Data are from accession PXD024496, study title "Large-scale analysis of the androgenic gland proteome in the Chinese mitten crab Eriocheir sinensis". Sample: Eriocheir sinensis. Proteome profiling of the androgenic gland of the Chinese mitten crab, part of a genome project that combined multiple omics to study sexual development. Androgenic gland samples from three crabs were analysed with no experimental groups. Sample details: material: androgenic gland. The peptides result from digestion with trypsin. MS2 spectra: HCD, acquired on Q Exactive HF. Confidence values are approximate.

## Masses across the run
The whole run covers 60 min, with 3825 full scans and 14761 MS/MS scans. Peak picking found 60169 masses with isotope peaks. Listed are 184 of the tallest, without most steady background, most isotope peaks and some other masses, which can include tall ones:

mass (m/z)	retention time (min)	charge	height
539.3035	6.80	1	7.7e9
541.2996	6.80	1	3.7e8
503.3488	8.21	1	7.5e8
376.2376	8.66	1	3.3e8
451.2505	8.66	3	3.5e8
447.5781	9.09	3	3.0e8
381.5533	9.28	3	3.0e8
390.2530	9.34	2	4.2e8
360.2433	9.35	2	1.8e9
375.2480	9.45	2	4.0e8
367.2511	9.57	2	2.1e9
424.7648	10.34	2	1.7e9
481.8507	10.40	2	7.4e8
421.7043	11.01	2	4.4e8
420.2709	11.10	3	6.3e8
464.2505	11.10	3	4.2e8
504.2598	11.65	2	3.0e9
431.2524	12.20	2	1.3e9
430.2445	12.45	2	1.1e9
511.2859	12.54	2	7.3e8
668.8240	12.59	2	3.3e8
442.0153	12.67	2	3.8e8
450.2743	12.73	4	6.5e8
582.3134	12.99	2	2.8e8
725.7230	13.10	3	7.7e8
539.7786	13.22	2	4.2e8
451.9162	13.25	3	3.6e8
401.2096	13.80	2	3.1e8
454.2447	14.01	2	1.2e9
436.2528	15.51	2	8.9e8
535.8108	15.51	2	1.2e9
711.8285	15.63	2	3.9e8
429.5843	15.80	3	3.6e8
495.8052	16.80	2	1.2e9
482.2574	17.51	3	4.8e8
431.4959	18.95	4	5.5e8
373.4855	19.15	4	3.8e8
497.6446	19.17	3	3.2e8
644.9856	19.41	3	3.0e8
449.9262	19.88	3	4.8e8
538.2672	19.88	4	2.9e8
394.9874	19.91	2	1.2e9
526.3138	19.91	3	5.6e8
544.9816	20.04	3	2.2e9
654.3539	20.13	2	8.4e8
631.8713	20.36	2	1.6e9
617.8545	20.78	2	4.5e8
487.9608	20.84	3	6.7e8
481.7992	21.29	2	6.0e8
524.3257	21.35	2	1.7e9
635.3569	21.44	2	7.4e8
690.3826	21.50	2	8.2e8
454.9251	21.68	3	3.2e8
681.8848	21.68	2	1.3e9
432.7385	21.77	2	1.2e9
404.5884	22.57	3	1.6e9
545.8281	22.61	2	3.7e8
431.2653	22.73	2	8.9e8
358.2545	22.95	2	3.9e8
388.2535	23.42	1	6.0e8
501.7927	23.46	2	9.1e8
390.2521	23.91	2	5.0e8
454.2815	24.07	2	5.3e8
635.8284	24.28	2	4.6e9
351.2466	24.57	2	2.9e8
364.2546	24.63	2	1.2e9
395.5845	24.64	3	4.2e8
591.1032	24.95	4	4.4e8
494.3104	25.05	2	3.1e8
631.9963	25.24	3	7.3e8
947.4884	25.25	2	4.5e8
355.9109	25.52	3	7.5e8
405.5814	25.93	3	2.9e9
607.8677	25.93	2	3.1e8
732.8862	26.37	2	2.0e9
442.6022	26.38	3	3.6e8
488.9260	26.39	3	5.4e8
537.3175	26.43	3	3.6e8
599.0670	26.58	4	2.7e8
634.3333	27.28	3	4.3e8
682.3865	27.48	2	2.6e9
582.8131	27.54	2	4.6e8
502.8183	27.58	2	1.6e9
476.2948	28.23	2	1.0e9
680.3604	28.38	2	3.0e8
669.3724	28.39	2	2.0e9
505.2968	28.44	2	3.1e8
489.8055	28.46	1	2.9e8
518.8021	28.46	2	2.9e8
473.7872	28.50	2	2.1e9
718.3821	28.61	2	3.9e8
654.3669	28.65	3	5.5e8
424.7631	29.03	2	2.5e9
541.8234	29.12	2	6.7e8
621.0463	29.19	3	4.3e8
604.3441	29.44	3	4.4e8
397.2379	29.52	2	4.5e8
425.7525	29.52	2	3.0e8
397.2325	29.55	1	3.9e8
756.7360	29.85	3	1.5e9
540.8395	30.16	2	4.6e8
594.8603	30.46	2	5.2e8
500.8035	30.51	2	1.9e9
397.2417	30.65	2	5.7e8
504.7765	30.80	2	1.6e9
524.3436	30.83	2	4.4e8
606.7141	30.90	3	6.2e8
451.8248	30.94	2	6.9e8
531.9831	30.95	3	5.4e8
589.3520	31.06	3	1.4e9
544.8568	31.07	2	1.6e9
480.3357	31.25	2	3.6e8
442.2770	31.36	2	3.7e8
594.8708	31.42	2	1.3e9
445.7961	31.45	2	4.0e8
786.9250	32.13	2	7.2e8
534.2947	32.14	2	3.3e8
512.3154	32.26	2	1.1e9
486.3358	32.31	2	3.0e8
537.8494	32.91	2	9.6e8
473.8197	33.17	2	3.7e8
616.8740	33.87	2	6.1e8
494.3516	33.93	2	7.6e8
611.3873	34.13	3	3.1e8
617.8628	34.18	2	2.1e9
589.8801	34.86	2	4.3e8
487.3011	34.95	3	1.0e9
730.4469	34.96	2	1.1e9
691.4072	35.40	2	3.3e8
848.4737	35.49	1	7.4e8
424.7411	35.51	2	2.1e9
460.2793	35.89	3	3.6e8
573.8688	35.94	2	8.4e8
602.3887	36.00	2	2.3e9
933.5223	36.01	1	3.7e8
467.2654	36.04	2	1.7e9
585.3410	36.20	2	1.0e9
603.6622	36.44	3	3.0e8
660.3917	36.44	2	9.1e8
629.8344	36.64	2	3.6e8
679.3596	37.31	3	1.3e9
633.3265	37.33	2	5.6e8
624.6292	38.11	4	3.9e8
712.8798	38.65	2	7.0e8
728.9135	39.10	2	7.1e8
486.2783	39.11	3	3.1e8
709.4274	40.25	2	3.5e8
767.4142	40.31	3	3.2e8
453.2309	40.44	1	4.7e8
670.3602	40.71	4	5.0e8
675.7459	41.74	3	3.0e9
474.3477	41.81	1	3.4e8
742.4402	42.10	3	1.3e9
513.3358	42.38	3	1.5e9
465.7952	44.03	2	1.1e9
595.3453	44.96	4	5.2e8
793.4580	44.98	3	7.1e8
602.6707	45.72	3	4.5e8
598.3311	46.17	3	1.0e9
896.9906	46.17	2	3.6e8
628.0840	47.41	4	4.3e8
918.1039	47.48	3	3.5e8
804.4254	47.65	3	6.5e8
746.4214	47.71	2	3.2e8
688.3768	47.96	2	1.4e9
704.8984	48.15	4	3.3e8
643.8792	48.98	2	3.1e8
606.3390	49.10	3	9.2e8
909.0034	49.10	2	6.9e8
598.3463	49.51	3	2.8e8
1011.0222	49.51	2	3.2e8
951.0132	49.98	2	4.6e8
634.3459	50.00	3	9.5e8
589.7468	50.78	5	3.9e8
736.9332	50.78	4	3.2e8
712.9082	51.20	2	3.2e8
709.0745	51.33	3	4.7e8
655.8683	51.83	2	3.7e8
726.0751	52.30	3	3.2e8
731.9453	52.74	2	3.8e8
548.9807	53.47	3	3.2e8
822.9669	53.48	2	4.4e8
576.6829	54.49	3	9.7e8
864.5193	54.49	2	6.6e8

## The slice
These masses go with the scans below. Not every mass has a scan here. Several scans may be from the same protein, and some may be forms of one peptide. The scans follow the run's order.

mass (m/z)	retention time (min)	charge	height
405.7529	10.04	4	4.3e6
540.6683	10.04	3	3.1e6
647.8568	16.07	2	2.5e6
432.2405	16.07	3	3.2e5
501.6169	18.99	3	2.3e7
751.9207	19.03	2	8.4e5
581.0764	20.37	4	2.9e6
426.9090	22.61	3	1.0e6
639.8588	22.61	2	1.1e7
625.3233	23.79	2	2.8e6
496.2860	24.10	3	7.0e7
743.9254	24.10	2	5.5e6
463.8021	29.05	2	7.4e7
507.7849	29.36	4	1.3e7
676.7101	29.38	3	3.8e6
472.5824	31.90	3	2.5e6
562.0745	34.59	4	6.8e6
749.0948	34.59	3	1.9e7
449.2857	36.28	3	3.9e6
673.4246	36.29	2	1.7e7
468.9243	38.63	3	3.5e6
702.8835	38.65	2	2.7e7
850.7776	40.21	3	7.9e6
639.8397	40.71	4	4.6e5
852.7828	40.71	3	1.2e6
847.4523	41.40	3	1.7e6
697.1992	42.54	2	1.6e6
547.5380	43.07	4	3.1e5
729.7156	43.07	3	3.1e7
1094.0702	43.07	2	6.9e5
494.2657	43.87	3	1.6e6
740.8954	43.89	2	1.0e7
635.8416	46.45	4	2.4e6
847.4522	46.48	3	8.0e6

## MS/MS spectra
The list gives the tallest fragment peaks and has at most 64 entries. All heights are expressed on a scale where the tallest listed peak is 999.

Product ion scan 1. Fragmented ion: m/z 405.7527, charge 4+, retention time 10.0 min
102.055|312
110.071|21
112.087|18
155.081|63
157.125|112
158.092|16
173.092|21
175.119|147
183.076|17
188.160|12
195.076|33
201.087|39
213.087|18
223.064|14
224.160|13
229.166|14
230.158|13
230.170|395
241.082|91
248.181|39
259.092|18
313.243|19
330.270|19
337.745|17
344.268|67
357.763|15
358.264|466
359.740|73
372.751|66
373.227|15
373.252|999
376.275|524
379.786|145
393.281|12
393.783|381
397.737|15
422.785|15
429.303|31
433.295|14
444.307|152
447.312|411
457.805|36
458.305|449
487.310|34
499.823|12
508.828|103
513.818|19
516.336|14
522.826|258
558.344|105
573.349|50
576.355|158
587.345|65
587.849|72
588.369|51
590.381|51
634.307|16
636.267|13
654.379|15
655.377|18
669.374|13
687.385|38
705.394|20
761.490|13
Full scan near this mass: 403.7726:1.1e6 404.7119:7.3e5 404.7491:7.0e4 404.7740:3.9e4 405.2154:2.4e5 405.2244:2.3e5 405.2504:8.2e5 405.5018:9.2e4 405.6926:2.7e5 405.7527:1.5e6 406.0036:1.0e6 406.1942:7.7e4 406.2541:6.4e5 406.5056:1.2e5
Candidate sequences:
#1 [+229.1629]-KK[+229.1629]AEEEAK[+229.1629] [90%]
Peak identities: y1 = 376.275 | y2 = 447.312 | y2^2+ = 224.160 | y3 = 576.355 | y4 = 705.394 | b1 = 358.264 | b3^2+ = 393.783 | b4^2+ = 458.305 | b5^2+ = 522.826 | b6^2+ = 587.345 | y2-H2O = 429.303 | y3-H2O = 558.344 | y4-H2O = 687.385 | b5-H2O^2+ = 513.818 | a1 = 330.270 | internal AE-CO = 173.092 | internal AE-H2O = 183.076 | internal AE = 201.087 | internal EE-H2O = 241.082 | internal EE = 259.092 | E immonium = 102.055 | cleaved tag = 230.170 | b6^2+ M+1 = 587.849

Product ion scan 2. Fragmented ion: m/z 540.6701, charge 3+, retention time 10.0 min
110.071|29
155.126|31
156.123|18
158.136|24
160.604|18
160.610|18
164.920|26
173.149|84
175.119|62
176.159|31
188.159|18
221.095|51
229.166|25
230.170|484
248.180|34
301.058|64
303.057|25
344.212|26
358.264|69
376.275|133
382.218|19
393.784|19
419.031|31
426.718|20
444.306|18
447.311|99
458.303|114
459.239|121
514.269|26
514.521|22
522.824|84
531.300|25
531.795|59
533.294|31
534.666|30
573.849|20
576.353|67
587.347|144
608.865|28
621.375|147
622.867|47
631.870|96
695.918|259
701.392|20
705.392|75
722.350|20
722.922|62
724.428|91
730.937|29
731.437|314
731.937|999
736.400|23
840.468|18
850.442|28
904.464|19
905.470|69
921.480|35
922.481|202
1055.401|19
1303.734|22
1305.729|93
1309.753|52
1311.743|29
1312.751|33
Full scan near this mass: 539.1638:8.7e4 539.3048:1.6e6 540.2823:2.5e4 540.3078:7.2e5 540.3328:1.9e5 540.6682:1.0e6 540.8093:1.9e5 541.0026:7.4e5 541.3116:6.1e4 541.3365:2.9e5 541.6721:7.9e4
Same neutral mass as scan 1, at another charge and at about the same time. The peaks in common include that scan's b3^2+, b4^2+, b5^2+, b6^2+, y1, y2, y3 and y4.
Candidate sequences:
#1 [+229.1629]-KK[+229.1629]AEEEAK[+229.1629] [85%]
#2 K[+229.1629]K[+229.1629]AEEEAK[+229.1629] [10%]
Positional isomers that this scan does not fully resolve.
Peak identities (first sequence): y1 = 376.275 | y2 = 447.311 | y3 = 576.353 | y4 = 705.392 | y6 = 905.470 | y7^2+ = 631.870 | b1 = 358.264 | b3^2+ = 393.784 | b4^2+ = 458.303 | b5^2+ = 522.824 | b6^2+ = 587.347 | b7^2+ = 622.867 | parent-H2O^3+ = 534.666 | cleaved tag = 230.170

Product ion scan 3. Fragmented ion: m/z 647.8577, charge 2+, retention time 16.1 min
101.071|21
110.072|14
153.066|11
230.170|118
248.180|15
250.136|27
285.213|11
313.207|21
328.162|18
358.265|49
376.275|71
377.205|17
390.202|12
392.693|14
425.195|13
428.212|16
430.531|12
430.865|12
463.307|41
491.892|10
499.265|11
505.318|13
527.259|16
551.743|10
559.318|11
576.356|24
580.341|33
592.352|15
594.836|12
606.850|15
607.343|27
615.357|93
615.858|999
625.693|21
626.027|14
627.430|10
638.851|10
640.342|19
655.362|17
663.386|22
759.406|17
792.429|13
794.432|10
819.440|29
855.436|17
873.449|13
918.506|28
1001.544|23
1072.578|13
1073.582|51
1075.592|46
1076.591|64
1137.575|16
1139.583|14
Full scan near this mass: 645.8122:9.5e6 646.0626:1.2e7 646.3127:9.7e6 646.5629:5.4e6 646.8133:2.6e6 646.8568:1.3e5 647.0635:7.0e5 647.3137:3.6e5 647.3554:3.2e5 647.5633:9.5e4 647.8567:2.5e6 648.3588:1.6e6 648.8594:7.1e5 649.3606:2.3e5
Candidate sequences:
#1 [+229.1629]-M[+15.9949]VQDAEK[+229.1629] [90%]
Peak identities: y1 = 376.275 | y2 = 505.318 | y3 = 576.356 | y5 = 819.440 | y6 = 918.506 | b1 = 377.205 | y1-H2O = 358.265 | b4-CH4SO = 655.362 | b6-CH4SO = 855.436 | parent-CH4SO^2+ = 615.858 | parent-H2O^2+ = 638.851 | Q immonium = 101.071 | cleaved tag = 230.170

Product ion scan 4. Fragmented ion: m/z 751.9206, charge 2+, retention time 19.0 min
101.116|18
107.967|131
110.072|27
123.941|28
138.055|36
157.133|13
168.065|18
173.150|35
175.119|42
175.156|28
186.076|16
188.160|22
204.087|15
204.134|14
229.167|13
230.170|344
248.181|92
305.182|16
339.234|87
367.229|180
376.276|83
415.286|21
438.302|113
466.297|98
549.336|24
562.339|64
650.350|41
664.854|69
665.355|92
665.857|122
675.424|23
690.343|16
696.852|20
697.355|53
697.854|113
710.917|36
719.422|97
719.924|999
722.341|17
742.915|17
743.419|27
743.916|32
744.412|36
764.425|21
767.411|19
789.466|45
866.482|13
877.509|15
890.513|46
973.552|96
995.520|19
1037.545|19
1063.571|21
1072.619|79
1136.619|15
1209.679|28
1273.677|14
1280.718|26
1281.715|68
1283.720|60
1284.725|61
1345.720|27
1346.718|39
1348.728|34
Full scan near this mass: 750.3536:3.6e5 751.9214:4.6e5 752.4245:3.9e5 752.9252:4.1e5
Candidate sequences:
#1 [+229.1629]-HVM[+15.9949]TNLGEK[+229.1629] [99%]
Peak identities: y1 = 376.276 | y3 = 562.339 | y4 = 675.424 | y5 = 789.466 | y6 = 890.513 | y7 = 1037.545 | y8 = 1136.619 | b1 = 367.229 | b2 = 466.297 | y7-CH4SO = 973.552 | y8-CH4SO = 1072.619 | b3-CH4SO = 549.336 | b5-CH4SO = 764.425 | b6-CH4SO = 877.509 | b8-CH4SO = 1063.571 | a1 = 339.234 | a2 = 438.302 | parent-CH4SO^2+ = 719.924 | parent-H2O^2+ = 742.915 | H immonium = 110.072 | cleaved tag = 230.170 | parent-H2O^2+ M+1 = 743.419 | parent-H2O^2+ M+2 = 743.916 | parent-H2O^2+ M+3 = 744.412

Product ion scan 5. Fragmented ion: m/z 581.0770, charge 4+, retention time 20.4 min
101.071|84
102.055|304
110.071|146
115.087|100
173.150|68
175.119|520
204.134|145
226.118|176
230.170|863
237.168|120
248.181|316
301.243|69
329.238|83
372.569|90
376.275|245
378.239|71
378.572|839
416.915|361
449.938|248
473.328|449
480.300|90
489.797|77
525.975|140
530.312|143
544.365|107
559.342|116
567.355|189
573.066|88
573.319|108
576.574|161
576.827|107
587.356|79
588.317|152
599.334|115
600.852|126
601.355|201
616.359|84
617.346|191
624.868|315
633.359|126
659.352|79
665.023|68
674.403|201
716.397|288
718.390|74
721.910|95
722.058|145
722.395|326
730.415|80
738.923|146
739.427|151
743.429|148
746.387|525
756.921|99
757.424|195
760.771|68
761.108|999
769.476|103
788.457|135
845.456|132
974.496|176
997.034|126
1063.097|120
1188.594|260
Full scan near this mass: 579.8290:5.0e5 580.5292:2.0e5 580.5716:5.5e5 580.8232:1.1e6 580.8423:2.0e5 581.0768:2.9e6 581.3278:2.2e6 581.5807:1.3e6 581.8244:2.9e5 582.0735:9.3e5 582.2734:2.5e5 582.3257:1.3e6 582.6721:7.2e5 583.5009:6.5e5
Candidate sequences:
#1 [+229.1629]-VGGSSEVEVN[+0.9840]EK[+229.1629]K[+229.1629]DR [99%]
Peak identities: y1 = 175.119 | y5^2+ = 567.355 | y5^3+ = 378.572 | y6^2+ = 624.868 | y6^3+ = 416.915 | y7^2+ = 674.403 | y7^3+ = 449.938 | y8^2+ = 738.923 | y9^2+ = 788.457 | y9^3+ = 525.975 | y14^2+ = 997.034 | y14^3+ = 665.023 | b1 = 329.238 | b4 = 530.312 | b5 = 617.346 | b6 = 746.387 | b7 = 845.456 | b8 = 974.496 | b10 = 1188.594 | b14^3+ = 716.397 | y6-NH3^2+ = 616.359 | y8-NH3^2+ = 730.415 | b5-H2O = 599.334 | a1 = 301.243 | a6 = 718.390 | parent-H2O^4+ = 576.574 | E immonium = 102.055 | cleaved tag = 230.170 | parent-H2O^4+ M+1 = 576.827 | y8^2+ M+1 = 739.427

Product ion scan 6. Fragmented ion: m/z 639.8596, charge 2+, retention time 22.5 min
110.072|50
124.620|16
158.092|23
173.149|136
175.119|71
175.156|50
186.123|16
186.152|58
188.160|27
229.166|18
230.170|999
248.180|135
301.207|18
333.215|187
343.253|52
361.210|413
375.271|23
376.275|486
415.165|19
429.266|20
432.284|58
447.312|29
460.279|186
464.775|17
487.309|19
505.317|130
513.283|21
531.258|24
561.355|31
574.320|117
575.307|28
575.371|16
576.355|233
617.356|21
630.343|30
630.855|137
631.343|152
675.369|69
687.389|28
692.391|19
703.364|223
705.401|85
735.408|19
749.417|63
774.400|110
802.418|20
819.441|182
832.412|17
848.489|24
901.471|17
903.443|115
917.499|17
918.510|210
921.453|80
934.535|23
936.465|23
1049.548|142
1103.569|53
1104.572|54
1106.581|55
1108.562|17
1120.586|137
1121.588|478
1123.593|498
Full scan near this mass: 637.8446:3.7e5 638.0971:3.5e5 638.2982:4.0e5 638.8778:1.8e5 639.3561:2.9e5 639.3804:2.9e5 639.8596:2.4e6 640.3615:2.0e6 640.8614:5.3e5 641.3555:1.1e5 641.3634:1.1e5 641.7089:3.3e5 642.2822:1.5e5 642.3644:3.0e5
Compared with scan 3, this peptide measures about 16.00 Da lighter. The peaks in common include scan 3's y1, y2, y3, y5 and y6. Moved by the same mass: that scan's b1 to 361.210.
Candidate sequences:
#1 [+229.1629]-MVQDAEK[+229.1629] [90%]
Peak identities: y1 = 376.275 | y2 = 505.317 | y3 = 576.355 | y5 = 819.441 | y6 = 918.510 | b1 = 361.210 | b2 = 460.279 | b4 = 703.364 | b5 = 774.400 | b6 = 903.443 | y2-H2O = 487.309 | y5-NH3 = 802.418 | a1 = 333.215 | a2 = 432.284 | a4 = 675.369 | parent-H2O^2+ = 630.855 | parent-NH3^2+ = 631.343 | cleaved tag = 230.170

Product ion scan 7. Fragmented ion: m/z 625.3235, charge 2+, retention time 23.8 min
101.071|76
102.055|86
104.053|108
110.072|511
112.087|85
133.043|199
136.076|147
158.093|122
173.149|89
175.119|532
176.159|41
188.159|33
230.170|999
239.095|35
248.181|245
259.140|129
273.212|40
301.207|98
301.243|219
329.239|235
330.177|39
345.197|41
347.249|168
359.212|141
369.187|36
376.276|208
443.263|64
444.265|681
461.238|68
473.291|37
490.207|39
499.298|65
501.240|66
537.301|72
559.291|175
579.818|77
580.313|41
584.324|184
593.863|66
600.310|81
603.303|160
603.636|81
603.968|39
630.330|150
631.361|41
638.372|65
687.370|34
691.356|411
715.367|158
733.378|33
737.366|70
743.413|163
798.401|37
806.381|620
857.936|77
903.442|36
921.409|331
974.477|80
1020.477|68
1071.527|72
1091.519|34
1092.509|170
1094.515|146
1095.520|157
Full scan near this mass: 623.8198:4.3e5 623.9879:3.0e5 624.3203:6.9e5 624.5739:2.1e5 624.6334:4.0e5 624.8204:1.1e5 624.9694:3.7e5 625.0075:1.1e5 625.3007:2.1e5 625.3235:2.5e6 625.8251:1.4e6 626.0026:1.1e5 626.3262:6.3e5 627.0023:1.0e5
Candidate sequences:
#1 [+229.1629]-VN[+0.9840]DALC[+57.0215]ATR [99%]
Peak identities: y1 = 175.119 | y6 = 691.356 | y7 = 806.381 | y8 = 921.409 | b1 = 329.239 | b2 = 444.265 | b3 = 559.291 | b4 = 630.330 | b5 = 743.413 | b6 = 903.442 | b7 = 974.477 | y1-NH3 = 158.093 | y2-NH3 = 259.140 | y3-NH3 = 330.177 | y4-NH3 = 490.207 | a1 = 301.243 | R-NH3 immonium = 112.087 | C(cam) immonium = 133.043 | cleaved tag = 230.170

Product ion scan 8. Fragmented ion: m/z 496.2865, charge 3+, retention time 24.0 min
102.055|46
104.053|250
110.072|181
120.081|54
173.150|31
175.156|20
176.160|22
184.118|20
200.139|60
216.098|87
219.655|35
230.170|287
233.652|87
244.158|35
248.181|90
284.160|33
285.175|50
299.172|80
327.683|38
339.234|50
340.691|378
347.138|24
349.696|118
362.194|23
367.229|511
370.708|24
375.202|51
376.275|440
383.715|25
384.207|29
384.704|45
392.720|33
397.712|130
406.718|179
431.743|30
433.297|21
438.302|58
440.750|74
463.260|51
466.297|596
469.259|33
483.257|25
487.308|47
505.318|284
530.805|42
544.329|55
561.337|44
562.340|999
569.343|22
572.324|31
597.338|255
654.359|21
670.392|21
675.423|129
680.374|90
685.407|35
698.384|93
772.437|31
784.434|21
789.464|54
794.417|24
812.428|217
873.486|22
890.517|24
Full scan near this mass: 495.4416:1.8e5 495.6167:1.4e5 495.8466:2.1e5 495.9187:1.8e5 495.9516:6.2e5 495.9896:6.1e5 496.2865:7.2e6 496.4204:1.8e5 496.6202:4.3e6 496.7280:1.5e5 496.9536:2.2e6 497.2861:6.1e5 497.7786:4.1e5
Against scan 4, the neutral mass is about 15.99 Da lighter. Recurring here: that scan's b1, b2, y1, y3, y4, y5 and y6.
Candidate sequences:
#1 [+229.1629]-HVMTNLGEK[+229.1629] [99%]
Peak identities: y1 = 376.275 | y2 = 505.318 | y3 = 562.340 | y4 = 675.423 | y5 = 789.464 | y6 = 890.517 | b1 = 367.229 | b1^2+ = 184.118 | b2 = 466.297 | b2^2+ = 233.652 | b3 = 597.338 | b3^2+ = 299.172 | b4 = 698.384 | b4^2+ = 349.696 | b5 = 812.428 | b5^2+ = 406.718 | b6^2+ = 463.260 | y2-H2O = 487.308 | y2-H2O^2+ = 244.158 | y3-H2O = 544.329 | y5-NH3 = 772.437 | y6-NH3 = 873.486 | b4-H2O = 680.374 | b4-H2O^2+ = 340.691 | b5-H2O = 794.417 | b5-H2O^2+ = 397.712 | b7-NH3^2+ = 483.257 | a1 = 339.234 | a2 = 438.302 | a3 = 569.343 | a4 = 670.392 | a5 = 784.434 | internal TN = 216.098 | internal MTN = 347.138 | E immonium = 102.055 | M immonium = 104.053 | H immonium = 110.072 | cleaved tag = 230.170

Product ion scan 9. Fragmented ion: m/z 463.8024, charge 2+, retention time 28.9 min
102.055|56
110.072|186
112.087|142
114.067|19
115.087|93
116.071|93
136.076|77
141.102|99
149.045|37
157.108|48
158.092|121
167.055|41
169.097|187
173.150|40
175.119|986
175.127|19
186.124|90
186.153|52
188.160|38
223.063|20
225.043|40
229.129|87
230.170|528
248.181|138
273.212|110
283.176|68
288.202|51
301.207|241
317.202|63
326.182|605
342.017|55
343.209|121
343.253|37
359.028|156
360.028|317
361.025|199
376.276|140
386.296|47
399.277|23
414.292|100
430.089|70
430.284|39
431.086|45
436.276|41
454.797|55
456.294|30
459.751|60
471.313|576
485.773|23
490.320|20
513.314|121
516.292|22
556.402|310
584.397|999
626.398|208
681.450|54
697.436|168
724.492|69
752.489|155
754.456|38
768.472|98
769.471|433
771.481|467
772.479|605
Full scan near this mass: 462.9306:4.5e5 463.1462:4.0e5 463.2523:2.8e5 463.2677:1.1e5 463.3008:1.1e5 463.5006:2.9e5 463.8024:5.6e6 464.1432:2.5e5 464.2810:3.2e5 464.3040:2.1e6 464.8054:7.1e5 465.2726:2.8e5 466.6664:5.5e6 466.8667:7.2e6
Candidate sequences:
#1 [+229.1629]-ALGLPAR [98%]
Peak identities: y1 = 175.119 | y3 = 343.209 | y4 = 456.294 | y5 = 513.314 | y6 = 626.398 | b1 = 301.207 | b2 = 414.292 | b3 = 471.313 | b4 = 584.397 | b5 = 681.450 | b6 = 752.489 | y1-H2O = 157.108 | y1-NH3 = 158.092 | y2-NH3 = 229.129 | y3-NH3 = 326.182 | a1 = 273.212 | a2 = 386.296 | a4 = 556.402 | a6 = 724.492 | parent-H2O^2+ = 454.797 | internal PA-CO = 141.102 | internal PA = 169.097 | R-NH3 immonium = 112.087 | cleaved tag = 230.170

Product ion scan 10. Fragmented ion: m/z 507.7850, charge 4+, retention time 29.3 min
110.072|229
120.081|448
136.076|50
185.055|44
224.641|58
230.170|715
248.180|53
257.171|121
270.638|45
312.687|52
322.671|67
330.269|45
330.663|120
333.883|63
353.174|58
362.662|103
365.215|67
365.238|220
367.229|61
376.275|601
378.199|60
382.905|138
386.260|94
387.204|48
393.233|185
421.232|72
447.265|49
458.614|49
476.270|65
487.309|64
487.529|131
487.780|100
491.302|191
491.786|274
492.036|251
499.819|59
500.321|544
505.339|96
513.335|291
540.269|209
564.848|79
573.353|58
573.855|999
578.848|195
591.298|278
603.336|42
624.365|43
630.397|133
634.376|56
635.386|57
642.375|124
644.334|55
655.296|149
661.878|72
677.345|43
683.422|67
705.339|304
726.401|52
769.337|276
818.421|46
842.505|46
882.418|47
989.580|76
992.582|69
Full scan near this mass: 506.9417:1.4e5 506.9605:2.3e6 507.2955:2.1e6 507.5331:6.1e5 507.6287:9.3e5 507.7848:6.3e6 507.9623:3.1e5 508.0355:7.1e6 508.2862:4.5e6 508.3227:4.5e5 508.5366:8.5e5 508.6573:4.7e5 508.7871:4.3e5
Candidate sequences:
#1 [+229.1629]-YM[+15.9949]DNIFK[+229.1629]EHK[+229.1629] [99%]
Peak identities: y1 = 376.275 | y2 = 513.335 | y2^2+ = 257.171 | y3 = 642.375 | y4^2+ = 500.321 | y4^3+ = 333.883 | y5^2+ = 573.855 | y5^3+ = 382.905 | y6^2+ = 630.397 | y7^3+ = 458.614 | b1 = 393.233 | b2 = 540.269 | b3 = 655.296 | b4 = 769.337 | b5 = 882.418 | y3-H2O = 624.365 | y3-H2O^2+ = 312.687 | y5-H2O^2+ = 564.848 | b2-CH4SO = 476.270 | b3-CH4SO = 591.298 | b4-CH4SO = 705.339 | b9-NH3^2+ = 818.421 | a1 = 365.238 | parent-CH4SO^4+ = 491.786 | internal K[+229.1629]E = 487.309 | internal FK[+229.1629]E = 634.376 | H immonium = 110.072 | F immonium = 120.081 | Y immonium = 136.076 | cleaved tag = 230.170 | parent-CH4SO^4+ M+1 = 492.036

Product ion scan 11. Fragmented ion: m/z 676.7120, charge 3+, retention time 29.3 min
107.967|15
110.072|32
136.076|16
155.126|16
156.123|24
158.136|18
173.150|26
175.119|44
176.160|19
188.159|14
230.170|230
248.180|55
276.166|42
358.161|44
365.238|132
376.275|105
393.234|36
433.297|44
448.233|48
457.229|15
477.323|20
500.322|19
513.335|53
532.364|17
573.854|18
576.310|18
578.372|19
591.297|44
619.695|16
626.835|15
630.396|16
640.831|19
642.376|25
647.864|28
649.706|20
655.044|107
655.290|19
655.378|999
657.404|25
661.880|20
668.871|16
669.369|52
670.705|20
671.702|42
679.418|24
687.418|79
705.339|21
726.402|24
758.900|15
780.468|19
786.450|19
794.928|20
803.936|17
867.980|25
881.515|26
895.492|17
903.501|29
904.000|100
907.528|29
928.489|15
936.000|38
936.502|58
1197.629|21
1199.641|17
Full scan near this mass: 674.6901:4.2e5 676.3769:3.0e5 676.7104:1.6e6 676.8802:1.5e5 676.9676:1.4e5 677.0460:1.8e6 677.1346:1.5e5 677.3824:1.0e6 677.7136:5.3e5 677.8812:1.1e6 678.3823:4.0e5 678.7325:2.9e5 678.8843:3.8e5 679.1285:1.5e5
Same neutral mass as scan 10, at another charge and at about the same time. Recurring here: scan 10's b1, b3, y1, y2, y3, y4^2+, y5^2+ and y6^2+.
Candidate sequences:
#1 [+229.1629]-YM[+15.9949]DNIFK[+229.1629]EHK[+229.1629] [99%]
Peak identities: y1 = 376.275 | y2 = 513.335 | y3 = 642.376 | y4^2+ = 500.322 | y5^2+ = 573.854 | y6^2+ = 630.396 | y7^2+ = 687.418 | b1 = 393.234 | b3 = 655.290 | b3-CH4SO = 591.297 | b4-CH4SO = 705.339 | a1 = 365.238 | parent-CH4SO^3+ = 655.378 | parent-H2O^3+ = 670.705 | H immonium = 110.072 | Y immonium = 136.076 | cleaved tag = 230.170

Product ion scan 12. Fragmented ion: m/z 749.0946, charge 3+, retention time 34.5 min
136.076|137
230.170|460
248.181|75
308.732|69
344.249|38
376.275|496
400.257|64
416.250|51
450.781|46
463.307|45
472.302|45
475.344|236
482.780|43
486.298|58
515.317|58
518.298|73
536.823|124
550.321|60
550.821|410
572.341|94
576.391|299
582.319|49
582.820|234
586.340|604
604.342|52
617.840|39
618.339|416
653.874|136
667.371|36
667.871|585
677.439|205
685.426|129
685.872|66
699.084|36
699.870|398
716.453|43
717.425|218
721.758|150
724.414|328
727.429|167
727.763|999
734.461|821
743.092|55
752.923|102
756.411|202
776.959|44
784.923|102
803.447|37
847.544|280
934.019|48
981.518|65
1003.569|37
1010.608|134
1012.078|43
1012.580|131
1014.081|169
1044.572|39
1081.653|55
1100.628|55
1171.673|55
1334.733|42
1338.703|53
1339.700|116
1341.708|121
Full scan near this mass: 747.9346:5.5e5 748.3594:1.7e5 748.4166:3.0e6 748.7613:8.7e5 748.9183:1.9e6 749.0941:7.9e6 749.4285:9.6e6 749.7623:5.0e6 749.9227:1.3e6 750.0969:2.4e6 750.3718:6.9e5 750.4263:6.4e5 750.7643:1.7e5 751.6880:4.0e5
Candidate sequences:
#1 [+229.1629]-M[+15.9949]K[+229.1629]ETAEAYLGTTVK[+229.1629] [99%]
Peak identities: y1 = 376.275 | y2 = 475.344 | y3 = 576.391 | y4 = 677.439 | y6 = 847.544 | y7 = 1010.608 | y8 = 1081.653 | b2 = 734.461 | b4^2+ = 482.780 | b5^2+ = 518.298 | b6^2+ = 582.820 | b7^2+ = 618.339 | b8^2+ = 699.870 | b9^2+ = 756.411 | b10^2+ = 784.923 | b2-H2O = 716.453 | b6-CH4SO = 1100.628 | b7-CH4SO = 1171.673 | b8-CH4SO = 1334.733 | parent-CH4SO^3+ = 727.763 | parent-H2O^3+ = 743.092 | Y immonium = 136.076 | cleaved tag = 230.170

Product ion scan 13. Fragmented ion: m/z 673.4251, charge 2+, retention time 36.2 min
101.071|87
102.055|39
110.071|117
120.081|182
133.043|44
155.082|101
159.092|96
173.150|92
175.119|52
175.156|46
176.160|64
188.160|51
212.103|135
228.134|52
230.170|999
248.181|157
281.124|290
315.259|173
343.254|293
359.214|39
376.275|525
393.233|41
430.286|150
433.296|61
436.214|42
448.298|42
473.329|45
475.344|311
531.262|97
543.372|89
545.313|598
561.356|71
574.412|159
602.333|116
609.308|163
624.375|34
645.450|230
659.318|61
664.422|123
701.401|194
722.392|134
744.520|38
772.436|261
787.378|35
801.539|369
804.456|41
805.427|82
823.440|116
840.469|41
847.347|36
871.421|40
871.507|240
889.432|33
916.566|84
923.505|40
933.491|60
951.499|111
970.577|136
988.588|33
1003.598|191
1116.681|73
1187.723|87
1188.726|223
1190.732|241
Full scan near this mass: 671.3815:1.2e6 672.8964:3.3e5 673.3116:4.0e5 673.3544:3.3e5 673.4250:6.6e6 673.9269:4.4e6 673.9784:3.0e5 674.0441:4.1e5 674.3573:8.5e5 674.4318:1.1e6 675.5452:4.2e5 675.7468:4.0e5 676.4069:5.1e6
Candidate sequences:
#1 [+229.1629]-LSN[+0.9840]GVAVVK[+229.1629] [99%]
Peak identities: y1 = 376.275 | y2 = 475.344 | y3 = 574.412 | y4 = 645.450 | y5 = 744.520 | y6 = 801.539 | y7 = 916.566 | y8 = 1003.598 | b1 = 343.254 | b2 = 430.286 | b3 = 545.313 | b4 = 602.333 | b5 = 701.401 | b6 = 772.436 | b7 = 871.507 | b8 = 970.577 | a1 = 315.259 | parent-H2O^2+ = 664.422 | internal GVA = 228.134 | cleaved tag = 230.170

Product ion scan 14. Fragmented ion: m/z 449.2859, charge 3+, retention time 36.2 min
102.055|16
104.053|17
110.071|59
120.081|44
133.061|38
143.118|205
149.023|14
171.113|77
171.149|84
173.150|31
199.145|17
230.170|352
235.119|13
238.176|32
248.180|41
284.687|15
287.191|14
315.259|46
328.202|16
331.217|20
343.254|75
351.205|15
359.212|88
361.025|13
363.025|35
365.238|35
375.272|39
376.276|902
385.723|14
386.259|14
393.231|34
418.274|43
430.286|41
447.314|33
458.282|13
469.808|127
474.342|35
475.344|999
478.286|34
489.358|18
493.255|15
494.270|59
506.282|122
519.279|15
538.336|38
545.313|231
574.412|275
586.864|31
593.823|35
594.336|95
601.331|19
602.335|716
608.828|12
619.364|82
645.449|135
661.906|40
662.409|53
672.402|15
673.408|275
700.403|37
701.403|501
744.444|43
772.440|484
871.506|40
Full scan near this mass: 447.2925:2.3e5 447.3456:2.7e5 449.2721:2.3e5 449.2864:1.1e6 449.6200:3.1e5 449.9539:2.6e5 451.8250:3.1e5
Same neutral mass as scan 13, in a different charge state and at about the same time. Shared peaks include that scan's b4, b5, b6, b7, y1, y2, y3 and y4.
Candidate sequences:
#1 [+229.1629]-LSN[+0.9840]GVAVVK[+229.1629] [99%]
Peak identities: y1 = 376.276 | y2 = 475.344 | y2^2+ = 238.176 | y3 = 574.412 | y4 = 645.449 | b1 = 343.254 | b2 = 430.286 | b3 = 545.313 | b4 = 602.335 | b5 = 701.403 | b6 = 772.440 | b7 = 871.506 | a1 = 315.259 | a5 = 673.408 | a6 = 744.444 | internal VA-CO = 143.118 | internal VA = 171.113 | internal VV-CO = 171.149 | internal VV = 199.145 | cleaved tag = 230.170

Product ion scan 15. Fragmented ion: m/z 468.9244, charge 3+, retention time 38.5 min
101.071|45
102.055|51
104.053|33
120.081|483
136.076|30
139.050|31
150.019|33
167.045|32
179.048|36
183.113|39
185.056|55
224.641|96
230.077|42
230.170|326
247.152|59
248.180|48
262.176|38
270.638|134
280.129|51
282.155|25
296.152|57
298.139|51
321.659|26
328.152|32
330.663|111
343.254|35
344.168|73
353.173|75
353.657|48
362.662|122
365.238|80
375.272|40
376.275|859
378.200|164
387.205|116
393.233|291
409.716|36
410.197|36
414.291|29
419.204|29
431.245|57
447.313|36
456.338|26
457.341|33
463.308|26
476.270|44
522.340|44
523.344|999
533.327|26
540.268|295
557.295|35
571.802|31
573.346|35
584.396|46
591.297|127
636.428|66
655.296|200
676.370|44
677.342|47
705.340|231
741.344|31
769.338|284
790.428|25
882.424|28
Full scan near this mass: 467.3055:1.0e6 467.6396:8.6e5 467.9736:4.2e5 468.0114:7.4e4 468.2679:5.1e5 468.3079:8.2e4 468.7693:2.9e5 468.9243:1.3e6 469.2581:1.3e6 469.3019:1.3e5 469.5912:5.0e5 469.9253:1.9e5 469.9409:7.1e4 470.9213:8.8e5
Against scan 10, this peptide measures about 623.36 Da lighter. Recurring here: scan 10's b1, b2, b3, b4, b5 and y1. Shifted by that mass, divided by the ion's charge: scan 10's y5^2+ to 262.176 (y2^2+ here).
Candidate sequences:
#1 [+229.1629]-YM[+15.9949]DNIFK[+229.1629] [99%]
Peak identities: y1 = 376.275 | y2 = 523.344 | y2^2+ = 262.176 | y3 = 636.428 | b1 = 393.233 | b2 = 540.268 | b3 = 655.296 | b4 = 769.338 | b5 = 882.424 | b2-CH4SO = 476.270 | b3-CH4SO = 591.297 | b4-CH4SO = 705.340 | a1 = 365.238 | a4 = 741.344 | internal DN = 230.077 | M immonium = 104.053 | F immonium = 120.081 | Y immonium = 136.076 | cleaved tag = 230.170

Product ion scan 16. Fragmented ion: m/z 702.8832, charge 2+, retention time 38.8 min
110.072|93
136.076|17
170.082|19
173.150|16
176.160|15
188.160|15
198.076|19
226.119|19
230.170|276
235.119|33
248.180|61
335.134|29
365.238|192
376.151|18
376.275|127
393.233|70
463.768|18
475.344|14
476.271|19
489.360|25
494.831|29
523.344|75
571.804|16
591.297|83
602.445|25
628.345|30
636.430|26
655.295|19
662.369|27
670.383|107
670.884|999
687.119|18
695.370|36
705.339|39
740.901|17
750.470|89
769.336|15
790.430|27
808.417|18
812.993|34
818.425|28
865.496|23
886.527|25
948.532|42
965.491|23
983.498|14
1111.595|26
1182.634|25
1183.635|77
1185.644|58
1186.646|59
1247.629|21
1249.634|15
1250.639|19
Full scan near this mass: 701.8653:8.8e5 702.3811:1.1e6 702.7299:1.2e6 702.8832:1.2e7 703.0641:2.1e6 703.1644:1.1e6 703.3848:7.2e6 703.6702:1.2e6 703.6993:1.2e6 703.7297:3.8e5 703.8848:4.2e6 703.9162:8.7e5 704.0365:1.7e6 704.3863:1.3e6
The same neutral mass as scan 15, at another charge and at about the same time. The peaks in common include that scan's b1, b3, b4, y1, y2 and y3.
Candidate sequences:
#1 [+229.1629]-YM[+15.9949]DNIFK[+229.1629] [99%]
Peak identities: y1 = 376.275 | y2 = 523.344 | y3 = 636.430 | y4 = 750.470 | y5 = 865.496 | b1 = 393.233 | b3 = 655.295 | b4 = 769.336 | y6-CH4SO = 948.532 | b2-CH4SO = 476.271 | b3-CH4SO = 591.297 | b4-CH4SO = 705.339 | b5-CH4SO = 818.425 | b6-CH4SO = 965.491 | a1 = 365.238 | parent-CH4SO^2+ = 670.884 | Y immonium = 136.076 | cleaved tag = 230.170

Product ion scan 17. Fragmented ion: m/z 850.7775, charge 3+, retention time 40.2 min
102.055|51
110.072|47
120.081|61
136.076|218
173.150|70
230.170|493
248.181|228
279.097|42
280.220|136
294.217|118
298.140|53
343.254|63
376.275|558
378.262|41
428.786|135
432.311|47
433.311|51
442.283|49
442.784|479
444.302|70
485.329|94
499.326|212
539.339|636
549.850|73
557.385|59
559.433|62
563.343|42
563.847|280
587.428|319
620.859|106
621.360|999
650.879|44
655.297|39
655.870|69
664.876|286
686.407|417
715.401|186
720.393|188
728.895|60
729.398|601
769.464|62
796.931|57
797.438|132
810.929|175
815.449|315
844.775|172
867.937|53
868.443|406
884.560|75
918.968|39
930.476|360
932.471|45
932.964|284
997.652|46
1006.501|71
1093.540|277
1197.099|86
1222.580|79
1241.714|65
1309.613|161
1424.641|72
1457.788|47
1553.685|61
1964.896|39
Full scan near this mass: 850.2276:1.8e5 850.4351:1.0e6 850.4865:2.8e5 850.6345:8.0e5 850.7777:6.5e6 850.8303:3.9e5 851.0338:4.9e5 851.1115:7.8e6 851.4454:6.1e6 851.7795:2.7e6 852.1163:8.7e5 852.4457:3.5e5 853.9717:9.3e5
Candidate sequences:
#1 [+229.1629]-K[+229.1629]PAEIEDSEYN[+0.9840]EFYK[+229.1629] [99%]
Peak identities: y1 = 376.275 | y2 = 539.339 | y3 = 686.407 | y4 = 815.449 | y5 = 930.476 | y6 = 1093.540 | y7 = 1222.580 | y8 = 1309.613 | y9 = 1424.641 | y10 = 1553.685 | b1 = 587.428 | b1^2+ = 294.217 | b3^2+ = 378.262 | b4 = 884.560 | b4^2+ = 442.784 | b5 = 997.652 | b5^2+ = 499.326 | b6^2+ = 563.847 | b7 = 1241.714 | b7^2+ = 621.360 | b8^2+ = 664.876 | b9 = 1457.788 | b9^2+ = 729.398 | b10^2+ = 810.929 | b11^2+ = 868.443 | b12^2+ = 932.964 | b13^2+ = 1006.501 | y4-H2O = 797.438 | b8-H2O^2+ = 655.870 | b9-H2O^2+ = 720.393 | a1 = 559.433 | parent-H2O^3+ = 844.775 | internal YN[+0.9840] = 279.097 | internal PAE = 298.140 | internal PAEIED = 655.297 | E immonium = 102.055 | F immonium = 120.081 | Y immonium = 136.076 | cleaved tag = 230.170

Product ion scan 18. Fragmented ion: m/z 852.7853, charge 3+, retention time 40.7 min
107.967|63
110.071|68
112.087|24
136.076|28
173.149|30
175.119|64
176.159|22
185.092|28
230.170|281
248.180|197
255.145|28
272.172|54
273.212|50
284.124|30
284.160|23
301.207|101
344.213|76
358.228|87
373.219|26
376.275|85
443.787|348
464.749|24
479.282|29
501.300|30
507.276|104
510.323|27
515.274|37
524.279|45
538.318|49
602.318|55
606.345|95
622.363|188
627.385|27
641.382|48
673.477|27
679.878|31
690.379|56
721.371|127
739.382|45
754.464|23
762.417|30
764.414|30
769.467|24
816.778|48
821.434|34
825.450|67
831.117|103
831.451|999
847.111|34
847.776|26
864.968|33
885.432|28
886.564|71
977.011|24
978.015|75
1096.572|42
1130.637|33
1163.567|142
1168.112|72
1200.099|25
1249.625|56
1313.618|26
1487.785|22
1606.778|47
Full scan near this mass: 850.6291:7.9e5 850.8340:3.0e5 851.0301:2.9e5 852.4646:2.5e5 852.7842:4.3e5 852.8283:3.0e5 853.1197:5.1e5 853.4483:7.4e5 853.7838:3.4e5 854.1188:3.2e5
Candidate sequences:
#1 [+229.1629]-AGPM[+15.9949]PEGLAEDIEN[+0.9840]GK[+229.1629]VTPR [95%]
Peak identities: y1 = 175.119 | y2 = 272.172 | y3 = 373.219 | y6 = 886.564 | y6^2+ = 443.787 | y7^2+ = 501.300 | y8 = 1130.637 | y9^2+ = 622.363 | y10^2+ = 679.878 | y11 = 1487.785 | y14^2+ = 864.968 | y16^2+ = 978.015 | b1 = 301.207 | b2 = 358.228 | b4 = 602.318 | b7 = 885.432 | b11 = 1313.618 | y2-NH3 = 255.145 | b4-CH4SO = 538.318 | b6-CH4SO = 764.414 | b7-CH4SO = 821.434 | b11-CH4SO = 1249.625 | b14-CH4SO = 1606.778 | a1 = 273.212 | parent-CH4SO^3+ = 831.451 | parent-NH3^3+ = 847.111 | internal PEG = 284.124 | R-NH3 immonium = 112.087 | cleaved tag = 230.170

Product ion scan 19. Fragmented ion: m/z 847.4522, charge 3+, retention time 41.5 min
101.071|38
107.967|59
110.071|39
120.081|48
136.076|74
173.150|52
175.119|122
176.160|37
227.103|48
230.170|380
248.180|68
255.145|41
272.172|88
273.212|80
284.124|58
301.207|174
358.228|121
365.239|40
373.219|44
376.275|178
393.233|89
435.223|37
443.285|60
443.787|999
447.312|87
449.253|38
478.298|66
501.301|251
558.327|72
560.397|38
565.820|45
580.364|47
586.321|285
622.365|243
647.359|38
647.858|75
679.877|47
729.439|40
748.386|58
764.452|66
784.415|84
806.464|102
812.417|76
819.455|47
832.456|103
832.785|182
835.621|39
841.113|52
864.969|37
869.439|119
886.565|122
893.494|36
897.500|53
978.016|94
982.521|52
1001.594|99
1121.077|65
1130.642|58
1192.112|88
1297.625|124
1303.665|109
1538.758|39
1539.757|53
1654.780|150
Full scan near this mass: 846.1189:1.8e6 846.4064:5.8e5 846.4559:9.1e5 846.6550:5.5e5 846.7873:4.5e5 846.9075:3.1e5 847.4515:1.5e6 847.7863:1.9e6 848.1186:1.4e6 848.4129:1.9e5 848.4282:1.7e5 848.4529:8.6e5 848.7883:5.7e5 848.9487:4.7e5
Relative to scan 18, the neutral mass is about 16.00 Da lighter. The peaks in common include scan 18's y6, y6^2+, y7^2+, y8, y9^2+, y10^2+, y14^2+ and y16^2+. Moved by the same mass: that scan's b4 to 586.321, b7 to 869.439, b11 to 1297.625.
Candidate sequences:
#1 [+229.1629]-AGPMPEGLAEDIEN[+0.9840]GK[+229.1629]VTPR [99%]
Peak identities: y1 = 175.119 | y2 = 272.172 | y3 = 373.219 | y6 = 886.565 | y6^2+ = 443.787 | y7 = 1001.594 | y7^2+ = 501.301 | y8 = 1130.642 | y8^2+ = 565.820 | y9^2+ = 622.365 | y10^2+ = 679.877 | y14^2+ = 864.969 | y16^2+ = 978.016 | b1 = 301.207 | b2 = 358.228 | b4 = 586.321 | b6 = 812.417 | b7 = 869.439 | b8 = 982.521 | b11 = 1297.625 | b13 = 1539.757 | b14 = 1654.780 | y2-NH3 = 255.145 | a1 = 273.212 | a4 = 558.327 | internal PE = 227.103 | internal PEG = 284.124 | cleaved tag = 230.170

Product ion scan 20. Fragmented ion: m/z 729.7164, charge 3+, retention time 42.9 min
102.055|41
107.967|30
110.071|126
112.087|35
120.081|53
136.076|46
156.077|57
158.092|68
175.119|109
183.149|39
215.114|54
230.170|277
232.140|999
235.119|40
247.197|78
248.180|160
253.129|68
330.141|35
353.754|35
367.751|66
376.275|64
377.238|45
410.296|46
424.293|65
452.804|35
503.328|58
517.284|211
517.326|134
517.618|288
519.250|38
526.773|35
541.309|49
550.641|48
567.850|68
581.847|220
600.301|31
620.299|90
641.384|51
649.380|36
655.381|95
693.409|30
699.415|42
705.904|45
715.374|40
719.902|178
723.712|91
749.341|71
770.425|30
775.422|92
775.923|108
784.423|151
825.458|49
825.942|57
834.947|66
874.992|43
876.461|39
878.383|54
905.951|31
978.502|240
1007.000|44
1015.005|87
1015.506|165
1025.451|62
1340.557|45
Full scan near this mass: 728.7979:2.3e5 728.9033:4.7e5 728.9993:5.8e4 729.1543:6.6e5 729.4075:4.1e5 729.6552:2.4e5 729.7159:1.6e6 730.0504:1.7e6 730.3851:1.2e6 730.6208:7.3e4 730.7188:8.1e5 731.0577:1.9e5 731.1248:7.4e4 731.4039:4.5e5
Candidate sequences:
#1 [+229.1629]-FK[+229.1629]LGEEFEETTADGR [99%]
Peak identities: y1 = 175.119 | y2 = 232.140 | y5 = 519.250 | y6 = 620.299 | y7 = 749.341 | y8 = 878.383 | y9 = 1025.451 | y12 = 1340.557 | y14^2+ = 905.951 | b1 = 377.238 | b2^2+ = 367.751 | b3^2+ = 424.293 | b4^2+ = 452.804 | b5^2+ = 517.326 | b6^2+ = 581.847 | b7^2+ = 655.381 | b8^2+ = 719.902 | b9^2+ = 784.423 | b10^2+ = 834.947 | b13^2+ = 978.502 | y1-NH3 = 158.092 | y2-NH3 = 215.114 | y3-NH3 = 330.141 | b9-H2O^2+ = 775.422 | b10-H2O^2+ = 825.942 | b11-H2O^2+ = 876.461 | parent-H2O^3+ = 723.712 | E immonium = 102.055 | R-NH3 immonium = 112.087 | F immonium = 120.081 | cleaved tag = 230.170 | b9-H2O^2+ M+1 = 775.923

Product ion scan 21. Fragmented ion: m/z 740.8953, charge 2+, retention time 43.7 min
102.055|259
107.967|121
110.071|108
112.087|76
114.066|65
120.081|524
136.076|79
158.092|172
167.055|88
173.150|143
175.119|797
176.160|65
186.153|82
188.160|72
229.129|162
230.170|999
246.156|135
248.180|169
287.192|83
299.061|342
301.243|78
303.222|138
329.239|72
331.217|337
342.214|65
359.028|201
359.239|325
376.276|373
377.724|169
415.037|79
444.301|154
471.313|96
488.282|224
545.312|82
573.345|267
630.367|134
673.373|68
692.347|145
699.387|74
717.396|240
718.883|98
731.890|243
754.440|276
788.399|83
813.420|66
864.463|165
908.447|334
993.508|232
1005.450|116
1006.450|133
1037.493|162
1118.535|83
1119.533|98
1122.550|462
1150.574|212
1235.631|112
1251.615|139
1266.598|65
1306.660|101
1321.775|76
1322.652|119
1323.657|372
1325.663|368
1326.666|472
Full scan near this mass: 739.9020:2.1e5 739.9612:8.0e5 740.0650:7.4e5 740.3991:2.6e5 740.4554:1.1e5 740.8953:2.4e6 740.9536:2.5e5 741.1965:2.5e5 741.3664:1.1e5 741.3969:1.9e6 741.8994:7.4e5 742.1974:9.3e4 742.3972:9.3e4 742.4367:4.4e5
Candidate sequences:
#1 [+229.1629]-TLEGSFEEIAR [99%]
Peak identities: y1 = 175.119 | y2 = 246.156 | y3 = 359.239 | y4 = 488.282 | y8 = 908.447 | y9 = 1037.493 | y10 = 1150.574 | b1 = 331.217 | b2 = 444.301 | b3 = 573.345 | b4 = 630.367 | b5 = 717.396 | b6 = 864.463 | b7 = 993.508 | b8 = 1122.550 | b9 = 1235.631 | b10 = 1306.660 | y1-NH3 = 158.092 | y2-NH3 = 229.129 | y3-NH3 = 342.214 | b5-H2O = 699.387 | a1 = 303.222 | parent-H2O^2+ = 731.890 | E immonium = 102.055 | R-NH3 immonium = 112.087 | F immonium = 120.081 | cleaved tag = 230.170

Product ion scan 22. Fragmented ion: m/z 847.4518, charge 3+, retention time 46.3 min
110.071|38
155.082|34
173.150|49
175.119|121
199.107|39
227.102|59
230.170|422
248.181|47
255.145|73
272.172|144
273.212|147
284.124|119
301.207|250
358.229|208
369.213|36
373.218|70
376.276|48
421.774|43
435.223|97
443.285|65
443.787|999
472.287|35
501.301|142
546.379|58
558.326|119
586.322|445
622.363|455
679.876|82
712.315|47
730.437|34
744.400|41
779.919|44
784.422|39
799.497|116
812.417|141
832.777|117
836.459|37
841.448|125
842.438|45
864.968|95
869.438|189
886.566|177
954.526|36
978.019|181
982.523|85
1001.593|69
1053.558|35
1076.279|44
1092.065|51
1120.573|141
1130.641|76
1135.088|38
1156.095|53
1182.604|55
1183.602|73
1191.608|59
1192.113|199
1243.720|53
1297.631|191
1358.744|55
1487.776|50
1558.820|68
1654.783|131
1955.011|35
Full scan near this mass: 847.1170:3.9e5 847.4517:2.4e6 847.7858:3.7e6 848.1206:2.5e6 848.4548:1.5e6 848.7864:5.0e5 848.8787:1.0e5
The same precursor as scan 19, but 5 min later. Recurring here: that scan's y6^2+, y7, y7^2+, y8, y9^2+, y10^2+, y14^2+ and y16^2+.
Candidate sequences:
#1 [+229.1629]-AGPMPEGLAEDIEN[+0.9840]GK[+229.1629]VTPR [99%]
Peak identities: y1 = 175.119 | y2 = 272.172 | y3 = 373.218 | y4 = 472.287 | y6 = 886.566 | y6^2+ = 443.787 | y7 = 1001.593 | y7^2+ = 501.301 | y8 = 1130.641 | y9 = 1243.720 | y9^2+ = 622.363 | y10 = 1358.744 | y10^2+ = 679.876 | y11 = 1487.776 | y11^2+ = 744.400 | y12 = 1558.820 | y12^2+ = 779.919 | y13^2+ = 836.459 | y14^2+ = 864.968 | y16 = 1955.011 | y16^2+ = 978.019 | y18^2+ = 1092.065 | y19^2+ = 1120.573 | b1 = 301.207 | b2 = 358.229 | b4 = 586.322 | b6 = 812.417 | b7 = 869.438 | b8 = 982.523 | b9 = 1053.558 | b10 = 1182.604 | b11 = 1297.631 | b14 = 1654.783 | b18^2+ = 1135.088 | y2-NH3 = 255.145 | a1 = 273.212 | a4 = 558.326 | a6 = 784.422 | a8 = 954.526 | parent-H2O^3+ = 841.448 | internal GP = 155.082 | internal TP = 199.107 | internal PE = 227.102 | internal PEG = 284.124 | cleaved tag = 230.170 | b10 M+1 = 1183.602

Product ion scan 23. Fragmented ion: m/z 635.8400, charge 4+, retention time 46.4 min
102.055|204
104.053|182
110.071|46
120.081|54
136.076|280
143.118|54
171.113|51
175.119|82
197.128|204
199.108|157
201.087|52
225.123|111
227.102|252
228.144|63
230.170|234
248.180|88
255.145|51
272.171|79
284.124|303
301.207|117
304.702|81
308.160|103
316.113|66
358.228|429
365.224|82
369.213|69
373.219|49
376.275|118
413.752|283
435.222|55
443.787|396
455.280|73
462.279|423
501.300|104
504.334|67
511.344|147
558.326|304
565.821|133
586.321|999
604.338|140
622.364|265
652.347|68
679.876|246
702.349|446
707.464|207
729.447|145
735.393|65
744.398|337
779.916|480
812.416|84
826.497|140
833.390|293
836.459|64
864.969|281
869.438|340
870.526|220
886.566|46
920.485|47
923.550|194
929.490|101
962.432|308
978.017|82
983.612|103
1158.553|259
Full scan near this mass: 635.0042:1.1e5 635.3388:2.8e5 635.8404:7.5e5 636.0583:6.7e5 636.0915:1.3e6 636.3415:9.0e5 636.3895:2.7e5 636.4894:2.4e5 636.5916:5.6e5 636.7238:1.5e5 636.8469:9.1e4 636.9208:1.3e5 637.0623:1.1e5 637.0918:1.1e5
The same neutral mass as scan 22, in a different charge state and at about the same time. The peaks in common include scan 22's y7^2+, y9^2+, y10^2+, y11^2+, y12^2+, y13^2+, y14^2+ and y16^2+.
Candidate sequences:
#1 [+229.1629]-AGPMPEGLAEDIEN[+0.9840]GK[+229.1629]VTPR [99%]
Peak identities: y1 = 175.119 | y2 = 272.171 | y3 = 373.219 | y6 = 886.566 | y6^2+ = 443.787 | y7^2+ = 501.300 | y8^2+ = 565.821 | y9^2+ = 622.364 | y10^2+ = 679.876 | y11^2+ = 744.398 | y12^2+ = 779.916 | y13^2+ = 836.459 | y14^2+ = 864.969 | y15^2+ = 929.490 | y16^2+ = 978.017 | y16^3+ = 652.347 | b1 = 301.207 | b2 = 358.228 | b3 = 455.280 | b4 = 586.321 | b6 = 812.416 | b7 = 869.438 | y2-NH3 = 255.145 | y11-H2O^2+ = 735.393 | y15-H2O^2+ = 920.485 | a4 = 558.326 | internal GL-CO = 143.118 | internal GL = 171.113 | internal TP = 199.108 | internal AE = 201.087 | internal PE = 227.102 | internal PEG = 284.124 | internal AED = 316.113 | E immonium = 102.055 | M immonium = 104.053 | cleaved tag = 230.170

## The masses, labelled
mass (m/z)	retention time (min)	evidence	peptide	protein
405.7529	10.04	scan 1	[+229.1629]-KK[+229.1629]AEEEAK[+229.1629]	Calreticulin (A0A193DUV8)
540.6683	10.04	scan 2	[+229.1629]-KK[+229.1629]AEEEAK[+229.1629] (site uncertain)	Calreticulin (A0A193DUV8)
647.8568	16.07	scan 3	[+229.1629]-M[+15.9949]VQDAEK[+229.1629]	HSP70
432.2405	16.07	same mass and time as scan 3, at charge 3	[+229.1629]-M[+15.9949]VQDAEK[+229.1629]	HSP70
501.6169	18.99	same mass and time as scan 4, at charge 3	[+229.1629]-HVM[+15.9949]TNLGEK[+229.1629]	Calmodulin (A0A075F404)
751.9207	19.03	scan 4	[+229.1629]-HVM[+15.9949]TNLGEK[+229.1629]	Calmodulin (A0A075F404)
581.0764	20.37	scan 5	[+229.1629]-VGGSSEVEVN[+0.9840]EK[+229.1629]K[+229.1629]DR	HSP60
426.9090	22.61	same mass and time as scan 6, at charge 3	[+229.1629]-MVQDAEK[+229.1629]	HSP70
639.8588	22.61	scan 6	[+229.1629]-MVQDAEK[+229.1629]	HSP70
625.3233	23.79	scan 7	[+229.1629]-VN[+0.9840]DALC[+57.0215]ATR	HSP60
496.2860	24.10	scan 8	[+229.1629]-HVMTNLGEK[+229.1629]	Calmodulin (A0A075F404)
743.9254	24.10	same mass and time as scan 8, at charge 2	[+229.1629]-HVMTNLGEK[+229.1629]	Calmodulin (A0A075F404)
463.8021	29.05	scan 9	[+229.1629]-ALGLPAR	protein-glutamine gamma-glutamyltransferase (J9PCH1)
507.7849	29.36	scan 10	[+229.1629]-YM[+15.9949]DNIFK[+229.1629]EHK[+229.1629]	Hemocyanin subunit 1 (A0A8K1X2Y2)
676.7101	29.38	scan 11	[+229.1629]-YM[+15.9949]DNIFK[+229.1629]EHK[+229.1629]	Hemocyanin subunit 1 (A0A8K1X2Y2)
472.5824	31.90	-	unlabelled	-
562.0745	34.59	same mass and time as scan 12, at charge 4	[+229.1629]-M[+15.9949]K[+229.1629]ETAEAYLGTTVK[+229.1629]	HSP70
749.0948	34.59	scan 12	[+229.1629]-M[+15.9949]K[+229.1629]ETAEAYLGTTVK[+229.1629]	HSP70
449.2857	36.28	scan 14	[+229.1629]-LSN[+0.9840]GVAVVK[+229.1629]	HSP60
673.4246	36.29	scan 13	[+229.1629]-LSN[+0.9840]GVAVVK[+229.1629]	HSP60
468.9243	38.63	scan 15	[+229.1629]-YM[+15.9949]DNIFK[+229.1629]	Hemocyanin subunit 1 (A0A8K1X2Y2)
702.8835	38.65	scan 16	[+229.1629]-YM[+15.9949]DNIFK[+229.1629]	Hemocyanin subunit 1 (A0A8K1X2Y2)
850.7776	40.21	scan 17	[+229.1629]-K[+229.1629]PAEIEDSEYN[+0.9840]EFYK[+229.1629]	HSP90
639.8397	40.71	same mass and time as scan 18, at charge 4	[+229.1629]-AGPM[+15.9949]PEGLAEDIEN[+0.9840]GK[+229.1629]VTPR	EF2
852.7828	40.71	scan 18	[+229.1629]-AGPM[+15.9949]PEGLAEDIEN[+0.9840]GK[+229.1629]VTPR	EF2
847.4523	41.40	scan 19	[+229.1629]-AGPMPEGLAEDIEN[+0.9840]GK[+229.1629]VTPR	EF2
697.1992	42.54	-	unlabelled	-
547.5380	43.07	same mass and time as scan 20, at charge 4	[+229.1629]-FK[+229.1629]LGEEFEETTADGR	FABP
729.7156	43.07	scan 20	[+229.1629]-FK[+229.1629]LGEEFEETTADGR	FABP
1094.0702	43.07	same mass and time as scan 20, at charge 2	[+229.1629]-FK[+229.1629]LGEEFEETTADGR	FABP
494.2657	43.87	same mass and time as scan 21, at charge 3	[+229.1629]-TLEGSFEEIAR	DDB1
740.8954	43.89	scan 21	[+229.1629]-TLEGSFEEIAR	DDB1
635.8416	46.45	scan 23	[+229.1629]-AGPMPEGLAEDIEN[+0.9840]GK[+229.1629]VTPR	EF2
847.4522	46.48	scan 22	[+229.1629]-AGPMPEGLAEDIEN[+0.9840]GK[+229.1629]VTPR	EF2

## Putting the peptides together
- Scans 3, 6 and 12: 2 peptides of Heat shock 70 kDa protein cognate 4 (HSP70, B5AMI7, Eriocheir sinensis). These scans cover residues 127-140 and 518-524 of its 650 residues.
- Scans 5, 7, 13 and 14: 3 peptides of Heat shock protein 60 (HSP60, A0A0H4ADE0, Eriocheir sinensis). These scans cover residues 396-428 of its 577 residues.
- Scans 10, 11, 15 and 16: 2 peptides of Hemocyanin subunit 1 (A0A8K1X2Y2, Eriocheir sinensis). These scans cover residues 384-393 of its 649 residues.